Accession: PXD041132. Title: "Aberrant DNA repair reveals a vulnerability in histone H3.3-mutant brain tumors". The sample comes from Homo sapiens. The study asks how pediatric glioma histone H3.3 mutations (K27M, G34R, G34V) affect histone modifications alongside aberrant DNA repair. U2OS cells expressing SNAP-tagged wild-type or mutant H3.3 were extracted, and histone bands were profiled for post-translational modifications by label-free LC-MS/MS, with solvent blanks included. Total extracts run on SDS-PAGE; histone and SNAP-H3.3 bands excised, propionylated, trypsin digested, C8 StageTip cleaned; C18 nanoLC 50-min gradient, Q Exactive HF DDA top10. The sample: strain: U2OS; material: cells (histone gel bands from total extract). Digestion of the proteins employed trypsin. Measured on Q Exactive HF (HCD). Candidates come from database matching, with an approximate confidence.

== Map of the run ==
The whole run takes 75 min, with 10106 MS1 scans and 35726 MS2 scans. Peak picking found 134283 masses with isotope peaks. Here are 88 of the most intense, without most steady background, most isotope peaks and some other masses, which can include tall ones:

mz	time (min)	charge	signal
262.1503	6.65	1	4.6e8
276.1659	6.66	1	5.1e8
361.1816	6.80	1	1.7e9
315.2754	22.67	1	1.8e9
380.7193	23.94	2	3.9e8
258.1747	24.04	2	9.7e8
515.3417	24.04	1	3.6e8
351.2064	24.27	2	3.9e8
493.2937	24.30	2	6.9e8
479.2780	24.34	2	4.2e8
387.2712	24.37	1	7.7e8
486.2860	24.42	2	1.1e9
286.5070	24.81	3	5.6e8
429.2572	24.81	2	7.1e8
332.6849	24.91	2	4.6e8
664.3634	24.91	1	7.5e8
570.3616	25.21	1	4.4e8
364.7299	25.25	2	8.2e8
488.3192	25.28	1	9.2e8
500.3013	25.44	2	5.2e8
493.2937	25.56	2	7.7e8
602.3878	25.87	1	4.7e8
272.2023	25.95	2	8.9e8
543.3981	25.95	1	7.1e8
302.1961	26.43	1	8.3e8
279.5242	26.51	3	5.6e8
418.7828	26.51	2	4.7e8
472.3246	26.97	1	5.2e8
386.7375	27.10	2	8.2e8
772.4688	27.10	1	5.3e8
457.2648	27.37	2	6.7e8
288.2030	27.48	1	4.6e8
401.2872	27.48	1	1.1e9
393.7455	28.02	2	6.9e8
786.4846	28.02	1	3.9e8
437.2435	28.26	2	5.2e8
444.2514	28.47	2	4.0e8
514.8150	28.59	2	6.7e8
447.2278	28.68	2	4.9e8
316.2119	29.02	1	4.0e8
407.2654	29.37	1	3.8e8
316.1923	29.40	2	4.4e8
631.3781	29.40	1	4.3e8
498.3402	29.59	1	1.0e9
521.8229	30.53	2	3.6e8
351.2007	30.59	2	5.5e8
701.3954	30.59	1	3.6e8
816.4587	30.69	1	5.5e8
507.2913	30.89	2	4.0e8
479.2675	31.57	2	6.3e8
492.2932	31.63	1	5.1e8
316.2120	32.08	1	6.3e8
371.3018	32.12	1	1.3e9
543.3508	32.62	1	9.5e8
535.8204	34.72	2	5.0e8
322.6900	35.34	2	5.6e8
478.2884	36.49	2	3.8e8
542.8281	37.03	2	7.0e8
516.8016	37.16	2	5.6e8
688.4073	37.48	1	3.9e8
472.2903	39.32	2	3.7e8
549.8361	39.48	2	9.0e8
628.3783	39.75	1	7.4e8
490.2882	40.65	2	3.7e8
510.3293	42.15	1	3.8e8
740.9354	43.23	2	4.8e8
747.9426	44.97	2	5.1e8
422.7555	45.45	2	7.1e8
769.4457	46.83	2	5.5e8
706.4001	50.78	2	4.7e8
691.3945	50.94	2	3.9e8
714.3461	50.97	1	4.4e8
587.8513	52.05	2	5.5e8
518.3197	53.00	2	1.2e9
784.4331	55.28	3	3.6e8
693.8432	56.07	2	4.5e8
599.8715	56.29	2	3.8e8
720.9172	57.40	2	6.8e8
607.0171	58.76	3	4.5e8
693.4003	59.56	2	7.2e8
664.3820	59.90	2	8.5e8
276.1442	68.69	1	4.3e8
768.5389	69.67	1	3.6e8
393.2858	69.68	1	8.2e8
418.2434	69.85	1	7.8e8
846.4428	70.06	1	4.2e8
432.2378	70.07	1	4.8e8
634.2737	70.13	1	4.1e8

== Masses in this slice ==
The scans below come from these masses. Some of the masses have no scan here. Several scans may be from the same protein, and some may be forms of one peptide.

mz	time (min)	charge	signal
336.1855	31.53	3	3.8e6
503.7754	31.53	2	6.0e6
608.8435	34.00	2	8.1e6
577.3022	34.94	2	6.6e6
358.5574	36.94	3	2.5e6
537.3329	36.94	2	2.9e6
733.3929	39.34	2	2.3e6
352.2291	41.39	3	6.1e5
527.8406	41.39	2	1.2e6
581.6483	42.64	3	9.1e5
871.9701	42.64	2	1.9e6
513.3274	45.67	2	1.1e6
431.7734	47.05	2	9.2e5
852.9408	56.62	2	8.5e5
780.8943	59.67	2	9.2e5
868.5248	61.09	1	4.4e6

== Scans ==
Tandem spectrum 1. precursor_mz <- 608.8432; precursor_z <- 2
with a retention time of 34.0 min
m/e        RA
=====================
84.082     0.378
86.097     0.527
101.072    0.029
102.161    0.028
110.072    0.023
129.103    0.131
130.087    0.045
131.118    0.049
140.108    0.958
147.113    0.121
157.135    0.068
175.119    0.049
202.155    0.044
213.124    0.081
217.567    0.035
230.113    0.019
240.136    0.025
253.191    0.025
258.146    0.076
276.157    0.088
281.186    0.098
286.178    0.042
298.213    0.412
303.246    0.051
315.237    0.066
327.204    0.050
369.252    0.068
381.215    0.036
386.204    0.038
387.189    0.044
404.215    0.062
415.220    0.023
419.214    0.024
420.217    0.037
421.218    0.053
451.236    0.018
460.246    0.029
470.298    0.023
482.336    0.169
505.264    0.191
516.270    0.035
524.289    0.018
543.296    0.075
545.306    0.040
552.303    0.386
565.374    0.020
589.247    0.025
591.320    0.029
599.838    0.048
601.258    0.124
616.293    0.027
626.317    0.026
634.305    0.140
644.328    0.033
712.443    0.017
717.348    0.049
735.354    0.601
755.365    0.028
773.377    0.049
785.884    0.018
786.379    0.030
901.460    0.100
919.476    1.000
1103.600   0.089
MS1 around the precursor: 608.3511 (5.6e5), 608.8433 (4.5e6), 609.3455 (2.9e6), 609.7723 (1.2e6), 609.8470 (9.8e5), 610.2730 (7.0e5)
Matched peaks: 84.082 is Imm-K-NH3 | 86.097 is Imm-L/I | 101.072 is Imm-Q | 129.103 is y1-H2O | 130.087 is y1-NH3 | 147.113 is y1 | 230.113 is int(TQ) | 258.146 is y2-H2O | 276.157 is y2 | 281.186 is b2-NH3 | 286.178 is int(K(prop)T) | 298.213 is b2 | 369.252 is int(K(prop)K(prop)) | 386.204 is y3-H2O | 387.189 is y3-NH3 | 404.215 is y3 | 415.220 is int(K(prop)TE) | 451.236 is y7-H2O++ | 460.246 is y7++ | 470.298 is int(K(prop)K(prop)T) | 482.336 is b3 | 505.264 is y4 | 516.270 is int(K(prop)TET) | 543.296 is y8-H2O++ | 552.303 is y8++ | 565.374 is b4-H2O | 599.838 is p-H2O++ | 616.293 is y5-H2O | 634.305 is y5 | 717.348 is y6-H2O | 735.354 is y6 | 901.460 is y7-H2O | 919.476 is y7 | 1103.600 is y8
Hits:
1) LK(prop)K(prop)TETQEK: highly likely
Source protein: Thymosin beta-10 (TMSB10, P63313) (or a close relative)

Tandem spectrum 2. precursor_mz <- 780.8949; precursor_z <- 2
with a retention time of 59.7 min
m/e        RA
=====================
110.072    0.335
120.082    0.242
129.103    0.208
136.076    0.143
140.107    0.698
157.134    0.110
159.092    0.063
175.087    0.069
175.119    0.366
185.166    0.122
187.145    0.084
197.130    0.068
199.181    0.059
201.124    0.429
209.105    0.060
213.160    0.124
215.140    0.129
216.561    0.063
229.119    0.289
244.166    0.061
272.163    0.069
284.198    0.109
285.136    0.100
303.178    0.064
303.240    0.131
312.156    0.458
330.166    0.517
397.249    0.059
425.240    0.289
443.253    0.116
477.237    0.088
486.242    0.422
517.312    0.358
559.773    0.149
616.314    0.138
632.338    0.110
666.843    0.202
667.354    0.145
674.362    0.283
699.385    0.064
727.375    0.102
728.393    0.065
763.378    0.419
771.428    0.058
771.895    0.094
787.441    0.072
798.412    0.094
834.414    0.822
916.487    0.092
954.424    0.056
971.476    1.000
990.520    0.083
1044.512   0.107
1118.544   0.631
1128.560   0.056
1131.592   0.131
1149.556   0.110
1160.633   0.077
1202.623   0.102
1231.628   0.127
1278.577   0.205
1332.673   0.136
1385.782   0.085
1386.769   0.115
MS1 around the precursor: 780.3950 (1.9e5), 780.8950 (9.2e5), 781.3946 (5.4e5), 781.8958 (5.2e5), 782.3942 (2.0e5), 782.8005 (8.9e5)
Matched peaks: 110.072 is Imm-H | 120.082 is Imm-F | 175.119 is y1 | 187.145 is int(IT-CO) | 197.130 is int(IT-H2O) | 201.124 is a2 | 209.105 is int(HA) | 215.140 is int(IT) | 229.119 is b2 | 285.136 is int(FH) | 303.178 is y2 | 312.156 is b3-H2O | 330.166 is b3 | 425.240 is b4-H2O | 443.253 is b4 | 477.237 is y8-H2O++ | 486.242 is y8++ | 517.312 is y4 | 559.773 is y9++ | 616.314 is y10++ | 632.338 is y5 | 666.843 is y11++ | 699.385 is a6 | 727.375 is b6 | 763.378 is y6 | 771.895 is p-H2O++ | 798.412 is b7 | 834.414 is y7 | 971.476 is y8 | 1118.544 is y9 | 1231.628 is y10 | 1332.673 is y11
Hits:
1) DITLFHAMDTLQR: almost certain
Source protein: Metastasis-associated protein MTA2 (MTA2, O94776)

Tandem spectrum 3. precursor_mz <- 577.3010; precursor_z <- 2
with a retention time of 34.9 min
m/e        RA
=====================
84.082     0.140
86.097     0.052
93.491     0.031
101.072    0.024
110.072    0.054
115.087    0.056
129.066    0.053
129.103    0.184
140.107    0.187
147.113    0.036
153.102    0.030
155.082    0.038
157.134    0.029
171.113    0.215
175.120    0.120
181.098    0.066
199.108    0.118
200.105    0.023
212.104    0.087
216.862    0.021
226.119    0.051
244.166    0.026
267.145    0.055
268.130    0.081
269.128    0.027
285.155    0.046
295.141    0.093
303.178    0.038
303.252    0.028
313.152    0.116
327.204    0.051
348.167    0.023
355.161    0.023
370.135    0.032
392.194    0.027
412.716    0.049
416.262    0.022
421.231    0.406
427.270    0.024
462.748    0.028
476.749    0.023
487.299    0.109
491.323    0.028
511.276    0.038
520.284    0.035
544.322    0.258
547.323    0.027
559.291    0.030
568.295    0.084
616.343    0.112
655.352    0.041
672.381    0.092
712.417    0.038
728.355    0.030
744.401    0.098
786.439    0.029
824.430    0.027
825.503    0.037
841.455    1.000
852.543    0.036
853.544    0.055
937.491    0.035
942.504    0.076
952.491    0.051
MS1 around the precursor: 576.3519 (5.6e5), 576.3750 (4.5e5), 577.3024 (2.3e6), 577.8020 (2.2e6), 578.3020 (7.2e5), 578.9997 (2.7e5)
Matched peaks: 86.097 is Imm-L/I | 101.072 is Imm-Q | 155.082 is int(GP) | 171.113 is int(PT-CO) | 175.120 is y1 | 181.098 is int(PT-H2O) | 199.108 is int(PT) | 212.104 is b3 | 226.119 is int(PQ) | 285.155 is a4 | 295.141 is b4-H2O | 303.178 is y2 | 313.152 is b4 | 355.161 is int(PQE) | 392.194 is b5-H2O | 412.716 is y7-NH3++ | 416.262 is y3 | 421.231 is y7++ | 462.748 is y8-H2O++ | 487.299 is y4 | 511.276 is y9-H2O++ | 520.284 is y9++ | 568.295 is p-H2O++ | 616.343 is y5 | 744.401 is y6 | 824.430 is y7-NH3 | 841.455 is y7 | 942.504 is y8
Hits:
1) GGPTPQEAIQR: almost certain
Source protein: Charged multivesicular body protein 4b (CHMP4B, Q9H444)

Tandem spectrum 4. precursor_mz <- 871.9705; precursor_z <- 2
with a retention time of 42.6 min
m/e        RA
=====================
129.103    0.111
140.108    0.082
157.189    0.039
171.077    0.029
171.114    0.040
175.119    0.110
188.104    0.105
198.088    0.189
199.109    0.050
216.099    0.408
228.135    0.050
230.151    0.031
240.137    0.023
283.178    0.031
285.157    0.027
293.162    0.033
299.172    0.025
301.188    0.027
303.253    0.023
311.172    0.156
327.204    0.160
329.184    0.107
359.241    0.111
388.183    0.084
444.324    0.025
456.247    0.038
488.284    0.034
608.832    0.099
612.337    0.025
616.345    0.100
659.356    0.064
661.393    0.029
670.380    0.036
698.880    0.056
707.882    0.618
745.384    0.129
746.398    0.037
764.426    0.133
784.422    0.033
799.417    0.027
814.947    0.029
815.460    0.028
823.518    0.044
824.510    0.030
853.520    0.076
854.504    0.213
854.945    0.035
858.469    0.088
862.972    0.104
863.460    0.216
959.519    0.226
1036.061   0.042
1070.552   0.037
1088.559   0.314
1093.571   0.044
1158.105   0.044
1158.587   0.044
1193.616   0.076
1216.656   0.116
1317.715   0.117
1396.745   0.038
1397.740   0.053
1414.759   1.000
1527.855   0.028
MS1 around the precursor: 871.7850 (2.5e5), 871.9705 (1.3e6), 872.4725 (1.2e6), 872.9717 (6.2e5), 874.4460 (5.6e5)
Matched peaks: 171.114 is int(PT-CO) | 175.119 is y1 | 188.104 is a2 | 198.088 is b2-H2O | 199.109 is int(PT) | 216.099 is b2 | 230.151 is int(TK) | 301.188 is a3 | 311.172 is b3-H2O | 327.204 is int(PTK) | 329.184 is b3 | 359.241 is y2 | 456.247 is int(PTKE) | 488.284 is y3 | 608.832 is y9++ | 616.345 is y4 | 659.356 is y10++ | 670.380 is int(PTKETI) | 698.880 is y11-H2O++ | 707.882 is y11++ | 745.384 is y5 | 764.426 is y12++ | 784.422 is b7 | 814.947 is y13++ | 858.469 is y6 | 862.972 is p-H2O++ | 863.460 is p-NH3++ | 959.519 is y7 | 1070.552 is y8-H2O | 1088.559 is y8 | 1216.656 is y9 | 1317.715 is y10 | 1396.745 is y11-H2O | 1397.740 is y11-NH3 | 1414.759 is y11 | 1527.855 is y12
Hits:
1) NTLPTKETIEQEK(prop)R: highly likely
Source protein: Thymosin beta-10 (TMSB10, P63313)

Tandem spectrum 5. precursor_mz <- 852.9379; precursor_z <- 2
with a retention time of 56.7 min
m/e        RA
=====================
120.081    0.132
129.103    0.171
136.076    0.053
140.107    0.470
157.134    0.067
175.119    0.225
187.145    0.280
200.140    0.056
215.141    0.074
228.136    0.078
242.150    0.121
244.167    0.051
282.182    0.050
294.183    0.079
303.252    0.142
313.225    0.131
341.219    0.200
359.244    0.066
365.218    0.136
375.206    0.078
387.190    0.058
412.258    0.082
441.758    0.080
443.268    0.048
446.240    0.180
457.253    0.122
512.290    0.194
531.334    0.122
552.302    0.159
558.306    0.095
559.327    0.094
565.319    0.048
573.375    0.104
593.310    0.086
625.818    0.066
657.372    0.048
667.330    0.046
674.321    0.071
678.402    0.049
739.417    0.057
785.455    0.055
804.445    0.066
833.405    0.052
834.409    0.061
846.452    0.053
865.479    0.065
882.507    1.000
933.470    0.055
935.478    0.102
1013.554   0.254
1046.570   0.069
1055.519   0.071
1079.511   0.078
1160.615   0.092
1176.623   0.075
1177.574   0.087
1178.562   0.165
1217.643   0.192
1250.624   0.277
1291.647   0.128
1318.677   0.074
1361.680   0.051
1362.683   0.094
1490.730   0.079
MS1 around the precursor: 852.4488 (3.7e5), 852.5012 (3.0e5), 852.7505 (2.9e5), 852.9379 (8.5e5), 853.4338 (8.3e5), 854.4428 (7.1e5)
Matched peaks: 120.081 is Imm-F | 175.119 is y1 | 187.145 is a2 | 215.141 is b2 | 244.167 is a3 | 387.190 is b4 | 441.758 is y7++ | 573.375 is y4 | 674.321 is b7-H2O | 785.455 is y6 | 865.479 is y7-NH3 | 882.507 is y7 | 1013.554 is y8 | 1160.615 is y9 | 1217.643 is y10 | 1318.677 is y11 | 1490.730 is y13
Hits:
1) TLGDTGFMPPDK(prop)ITR: highly likely
Source protein: Serine/threonine-protein phosphatase PGAM5, mitochondrial (PGAM5, Q96HS1)

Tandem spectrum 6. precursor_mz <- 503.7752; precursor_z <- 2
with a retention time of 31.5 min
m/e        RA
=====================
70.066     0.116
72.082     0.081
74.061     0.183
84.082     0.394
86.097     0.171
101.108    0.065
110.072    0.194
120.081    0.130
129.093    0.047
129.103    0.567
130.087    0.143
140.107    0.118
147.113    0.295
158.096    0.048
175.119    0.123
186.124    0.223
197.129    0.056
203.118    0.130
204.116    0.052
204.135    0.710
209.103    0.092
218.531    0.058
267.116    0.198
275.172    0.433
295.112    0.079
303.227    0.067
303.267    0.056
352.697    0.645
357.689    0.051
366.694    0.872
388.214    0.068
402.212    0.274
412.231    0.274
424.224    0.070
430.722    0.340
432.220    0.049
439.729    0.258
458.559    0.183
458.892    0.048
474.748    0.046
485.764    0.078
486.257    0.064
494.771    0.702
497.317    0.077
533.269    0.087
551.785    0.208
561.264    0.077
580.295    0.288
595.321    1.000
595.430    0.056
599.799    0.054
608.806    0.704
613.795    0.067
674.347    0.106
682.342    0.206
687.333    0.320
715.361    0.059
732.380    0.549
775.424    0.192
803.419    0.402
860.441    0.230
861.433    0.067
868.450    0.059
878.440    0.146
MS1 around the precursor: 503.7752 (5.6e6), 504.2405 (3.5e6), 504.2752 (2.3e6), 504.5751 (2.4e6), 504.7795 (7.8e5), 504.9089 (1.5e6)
Matched peaks: 72.082 is Imm-V | 84.082 is Imm-K-NH3 | 86.097 is Imm-L/I | 101.108 is Imm-K | 110.072 is Imm-H | 129.103 is y1-H2O | 130.087 is y1-NH3 | 147.113 is y1 | 186.124 is y2-H2O | 197.129 is a2 | 204.135 is y2 | 209.103 is int(HA) | 275.172 is y3 | 357.689 is b6-H2O++ | 366.694 is b6++ | 402.212 is b7++ | 412.231 is y4 | 430.722 is b8++ | 494.771 is p-H2O++ | 595.321 is b5 | 715.361 is b6-NH3 | 732.380 is b6 | 775.424 is a7 | 803.419 is b7 | 860.441 is b8
Hits:
1) (pyro)-QIRVDHAGK: highly likely
Source protein: RNA-binding protein 3 (RBM3, P98179)

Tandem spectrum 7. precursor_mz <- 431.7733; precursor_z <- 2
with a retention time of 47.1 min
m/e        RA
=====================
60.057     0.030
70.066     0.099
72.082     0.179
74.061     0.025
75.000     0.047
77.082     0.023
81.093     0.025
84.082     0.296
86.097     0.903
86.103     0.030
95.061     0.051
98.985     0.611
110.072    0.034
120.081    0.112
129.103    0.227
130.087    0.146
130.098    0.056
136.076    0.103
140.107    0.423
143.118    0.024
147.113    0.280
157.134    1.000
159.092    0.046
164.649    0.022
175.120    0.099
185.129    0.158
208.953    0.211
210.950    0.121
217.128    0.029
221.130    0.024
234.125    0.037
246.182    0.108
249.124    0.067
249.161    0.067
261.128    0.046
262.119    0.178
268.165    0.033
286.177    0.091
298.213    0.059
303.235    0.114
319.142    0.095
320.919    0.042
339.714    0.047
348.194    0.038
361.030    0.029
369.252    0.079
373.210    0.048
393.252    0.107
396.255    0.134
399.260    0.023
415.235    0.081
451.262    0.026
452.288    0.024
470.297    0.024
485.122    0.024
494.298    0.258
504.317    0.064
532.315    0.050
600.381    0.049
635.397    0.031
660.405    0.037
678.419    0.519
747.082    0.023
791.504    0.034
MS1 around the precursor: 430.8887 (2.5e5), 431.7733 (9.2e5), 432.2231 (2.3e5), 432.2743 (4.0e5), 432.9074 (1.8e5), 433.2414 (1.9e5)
Matched peaks: 72.082 is Imm-V | 74.061 is Imm-T | 84.082 is Imm-K-NH3 | 86.097 is Imm-L/I | 120.081 is Imm-F | 129.103 is y1-H2O | 130.087 is y1-NH3 | 147.113 is y1 | 157.134 is a2 | 185.129 is b2 | 221.130 is int(TF-CO) | 246.182 is y2 | 249.124 is int(TF) | 268.165 is int(K(prop)T-H2O) | 286.177 is int(K(prop)T) | 298.213 is int(LK(prop)) | 339.714 is y5++ | 348.194 is int(TFV) | 369.252 is b3 | 393.252 is y3 | 396.255 is y6++ | 399.260 is int(LK(prop)T) | 452.288 is b4-H2O | 470.297 is b4 | 494.298 is y4 | 532.315 is int(K(prop)TFV) | 660.405 is y5-H2O | 678.419 is y5 | 791.504 is y6
Hits:
1) ALK(prop)TFVK: highly likely
Source protein: DNA replication licensing factor MCM6 (MCM6, Q14566)

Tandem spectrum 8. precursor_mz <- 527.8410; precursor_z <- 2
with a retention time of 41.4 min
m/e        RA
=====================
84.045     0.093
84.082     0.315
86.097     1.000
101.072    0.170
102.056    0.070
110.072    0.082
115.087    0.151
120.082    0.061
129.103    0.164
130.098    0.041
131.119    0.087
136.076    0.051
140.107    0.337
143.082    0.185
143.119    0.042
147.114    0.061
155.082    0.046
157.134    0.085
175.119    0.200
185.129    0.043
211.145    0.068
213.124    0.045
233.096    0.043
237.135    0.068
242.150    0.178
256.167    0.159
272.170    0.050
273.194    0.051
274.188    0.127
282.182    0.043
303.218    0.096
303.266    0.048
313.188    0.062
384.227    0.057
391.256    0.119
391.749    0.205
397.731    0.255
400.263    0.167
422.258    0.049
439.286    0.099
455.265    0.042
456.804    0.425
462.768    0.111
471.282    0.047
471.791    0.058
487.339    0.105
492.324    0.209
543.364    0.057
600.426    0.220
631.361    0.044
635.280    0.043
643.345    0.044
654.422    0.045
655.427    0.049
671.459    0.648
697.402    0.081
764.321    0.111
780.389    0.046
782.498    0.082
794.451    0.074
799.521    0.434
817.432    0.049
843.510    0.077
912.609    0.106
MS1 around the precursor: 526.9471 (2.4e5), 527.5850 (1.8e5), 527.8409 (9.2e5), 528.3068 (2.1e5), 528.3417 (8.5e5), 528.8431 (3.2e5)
Matched peaks: 84.045 is Imm-Q-NH3 | 84.082 is Imm-K-NH3 | 86.097 is Imm-L/I | 101.072 is Imm-Q | 115.087 is a2 | 129.103 is y1-H2O | 143.082 is b2 | 147.114 is y1 | 157.134 is int(AL-CO) | 185.129 is int(AL) | 242.150 is int(LQ) | 256.167 is b3 | 303.218 is y2 | 313.188 is int(ALQ) | 384.227 is b4 | 391.749 is y6-NH3++ | 400.263 is y6++ | 455.265 is b5 | 456.804 is y7++ | 487.339 is y3 | 492.324 is y8++ | 600.426 is y4 | 671.459 is y5 | 782.498 is y6-NH3 | 799.521 is y6 | 912.609 is y7
Hits:
1) AALQALK(prop)RK: highly likely
Source protein: Charged multivesicular body protein 4b (CHMP4B, Q9H444) (or a close relative)

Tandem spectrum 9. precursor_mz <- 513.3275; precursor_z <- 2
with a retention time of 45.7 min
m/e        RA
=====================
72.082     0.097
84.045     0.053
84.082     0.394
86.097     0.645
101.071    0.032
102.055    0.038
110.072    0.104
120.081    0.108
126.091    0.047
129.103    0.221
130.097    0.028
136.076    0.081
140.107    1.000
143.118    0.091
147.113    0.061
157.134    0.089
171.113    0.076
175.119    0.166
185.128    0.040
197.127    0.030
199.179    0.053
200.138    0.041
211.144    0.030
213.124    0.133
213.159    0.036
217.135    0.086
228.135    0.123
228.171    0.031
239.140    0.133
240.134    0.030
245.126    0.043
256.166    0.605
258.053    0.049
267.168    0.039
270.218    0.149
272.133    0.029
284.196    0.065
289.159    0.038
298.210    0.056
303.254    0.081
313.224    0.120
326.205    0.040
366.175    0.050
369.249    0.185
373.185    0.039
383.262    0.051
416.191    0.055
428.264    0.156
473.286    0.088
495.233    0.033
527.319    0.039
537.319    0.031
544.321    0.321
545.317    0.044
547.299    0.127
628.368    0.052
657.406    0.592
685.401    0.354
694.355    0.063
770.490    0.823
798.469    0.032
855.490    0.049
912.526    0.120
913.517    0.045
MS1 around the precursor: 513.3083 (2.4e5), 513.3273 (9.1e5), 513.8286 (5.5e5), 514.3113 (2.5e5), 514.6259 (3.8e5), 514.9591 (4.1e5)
Matched peaks: 86.097 is Imm-L/I | 157.134 is int(LA-CO) | 175.119 is y1 | 185.128 is int(LA) | 228.171 is a2 | 239.140 is b2-NH3 | 256.166 is b2 | 272.133 is y2-NH3 | 289.159 is y2 | 369.249 is b3 | 473.286 is y3 | 544.321 is y4 | 657.406 is y5 | 770.490 is y6
Hits:
1) AK(prop)LLAK(prop)NR: highly likely
Source protein: Metastasis-associated protein MTA2 (MTA2, O94776)

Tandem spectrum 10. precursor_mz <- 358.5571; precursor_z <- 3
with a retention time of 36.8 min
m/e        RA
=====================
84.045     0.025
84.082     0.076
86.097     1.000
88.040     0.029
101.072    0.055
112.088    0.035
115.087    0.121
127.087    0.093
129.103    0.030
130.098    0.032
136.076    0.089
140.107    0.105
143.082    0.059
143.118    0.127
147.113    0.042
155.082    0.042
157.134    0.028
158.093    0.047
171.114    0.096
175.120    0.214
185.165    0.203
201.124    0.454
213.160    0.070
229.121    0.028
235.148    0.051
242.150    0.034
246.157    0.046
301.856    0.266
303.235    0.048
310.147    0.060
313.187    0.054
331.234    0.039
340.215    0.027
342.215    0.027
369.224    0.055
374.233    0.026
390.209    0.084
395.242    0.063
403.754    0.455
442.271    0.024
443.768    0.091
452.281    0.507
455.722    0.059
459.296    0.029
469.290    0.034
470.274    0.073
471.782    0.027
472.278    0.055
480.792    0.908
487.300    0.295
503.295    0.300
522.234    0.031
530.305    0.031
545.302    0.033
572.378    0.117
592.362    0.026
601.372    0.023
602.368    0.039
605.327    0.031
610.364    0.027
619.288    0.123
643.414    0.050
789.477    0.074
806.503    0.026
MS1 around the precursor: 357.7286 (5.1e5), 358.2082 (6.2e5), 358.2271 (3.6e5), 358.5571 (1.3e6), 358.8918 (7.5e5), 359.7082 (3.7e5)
Matched peaks: 86.097 is Imm-L/I | 112.088 is Imm-R-NH3 | 127.087 is int(GP-CO) | 143.118 is a2 | 155.082 is int(GP) | 158.093 is y1-NH3 | 171.114 is b2 | 175.120 is y1 | 301.856 is y7+++ | 369.224 is y3 | 395.242 is y6-NH3++ | 403.754 is y6++ | 443.768 is y7-NH3++ | 452.281 is y7++ | 472.278 is y8-NH3++ | 480.792 is y8++ | 789.477 is y6-NH3 | 806.503 is y6
Hits:
1) LGPPK(prop)RPPR: highly likely
Source protein: Small ribosomal subunit protein uS12m (MRPS12, O15235)

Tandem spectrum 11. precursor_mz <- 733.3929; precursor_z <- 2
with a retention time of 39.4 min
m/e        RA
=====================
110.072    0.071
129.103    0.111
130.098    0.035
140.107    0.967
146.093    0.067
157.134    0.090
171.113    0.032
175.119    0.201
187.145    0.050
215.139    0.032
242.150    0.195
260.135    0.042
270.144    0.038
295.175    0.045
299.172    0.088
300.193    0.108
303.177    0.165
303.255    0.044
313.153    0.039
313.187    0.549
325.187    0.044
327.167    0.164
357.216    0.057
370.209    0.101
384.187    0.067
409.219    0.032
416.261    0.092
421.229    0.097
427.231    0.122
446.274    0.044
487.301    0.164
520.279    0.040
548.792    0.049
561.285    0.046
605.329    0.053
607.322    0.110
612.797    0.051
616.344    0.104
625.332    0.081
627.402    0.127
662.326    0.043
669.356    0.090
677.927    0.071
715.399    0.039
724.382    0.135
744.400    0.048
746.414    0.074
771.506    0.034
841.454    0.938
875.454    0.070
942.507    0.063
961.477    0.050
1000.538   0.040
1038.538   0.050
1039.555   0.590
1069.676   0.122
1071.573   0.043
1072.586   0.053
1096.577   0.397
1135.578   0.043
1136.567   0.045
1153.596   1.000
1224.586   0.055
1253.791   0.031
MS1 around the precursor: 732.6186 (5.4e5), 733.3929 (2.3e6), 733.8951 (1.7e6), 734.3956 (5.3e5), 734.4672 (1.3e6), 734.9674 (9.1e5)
Against scan 3, the neutral mass is about 312.18 Da heavier. Shared peaks include that scan's y3, y4, y5, y6, y7, y7++, y8 and y9++. Moved by the same mass: scan 3's b4 to 625.332 (b7 here).
Matched peaks: 175.119 is y1 | 242.150 is int(GK(prop)) | 295.175 is b3-H2O | 299.172 is int(GK(prop)G) | 303.177 is y2 | 313.153 is int(GGPT) | 313.187 is b3 | 327.167 is int(TPQ) | 370.209 is b4 | 409.219 is b5-H2O | 416.261 is y3 | 421.229 is y7++ | 427.231 is b5 | 487.301 is y4 | 520.279 is y9++ | 548.792 is y10++ | 607.322 is b7-H2O | 616.344 is y5 | 625.332 is b7 | 724.382 is p-H2O++ | 744.400 is y6 | 841.454 is y7 | 942.507 is y8 | 961.477 is b10-H2O | 1039.555 is y9 | 1096.577 is y10 | 1135.578 is y11-H2O | 1136.567 is y11-NH3 | 1153.596 is y11
Hits:
1) AGK(prop)GGPTPQEAIQR: highly likely
Source protein: Charged multivesicular body protein 4b (CHMP4B, Q9H444)

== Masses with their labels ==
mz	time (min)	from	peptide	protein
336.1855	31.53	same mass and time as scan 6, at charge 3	(pyro)-QIRVDHAGK	RBM3
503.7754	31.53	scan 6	(pyro)-QIRVDHAGK	RBM3
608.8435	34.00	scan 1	LK(prop)K(prop)TETQEK	TMSB10 (or a close relative)
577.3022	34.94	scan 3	GGPTPQEAIQR	CHMP4B
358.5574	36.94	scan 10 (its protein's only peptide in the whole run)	LGPPK(prop)RPPR	MRPS12 (rests on one peptide)
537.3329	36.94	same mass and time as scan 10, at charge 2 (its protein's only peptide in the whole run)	LGPPK(prop)RPPR	MRPS12 (rests on one peptide)
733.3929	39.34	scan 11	AGK(prop)GGPTPQEAIQR	CHMP4B
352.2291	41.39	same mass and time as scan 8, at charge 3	AALQALK(prop)RK	CHMP4B (or a close relative)
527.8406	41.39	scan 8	AALQALK(prop)RK	CHMP4B (or a close relative)
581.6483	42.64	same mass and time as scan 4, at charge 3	NTLPTKETIEQEK(prop)R	TMSB10
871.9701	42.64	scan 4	NTLPTKETIEQEK(prop)R	TMSB10
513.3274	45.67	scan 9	AK(prop)LLAK(prop)NR	MTA2
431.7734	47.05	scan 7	ALK(prop)TFVK	MCM6
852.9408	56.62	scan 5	TLGDTGFMPPDK(prop)ITR	PGAM5
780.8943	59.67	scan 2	DITLFHAMDTLQR	MTA2
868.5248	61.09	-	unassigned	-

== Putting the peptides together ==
- Scans 1 and 4: 2 peptides of Thymosin beta-10 (TMSB10, P63313). These scans cover residues 18-40 of its 44 residues. 1 of the peptides could also come from a close relative.
- Scans 2 and 9: 2 peptides of Metastasis-associated protein MTA2 (MTA2, O94776). These scans cover residues 228-240 and 444-451 of its 668 residues.
- Scans 3, 8 and 11: 3 peptides of Charged multivesicular body protein 4b (CHMP4B, Q9H444). These scans cover residues 15-28 and 64-72 of its 224 residues. 1 of the peptides could also come from a close relative.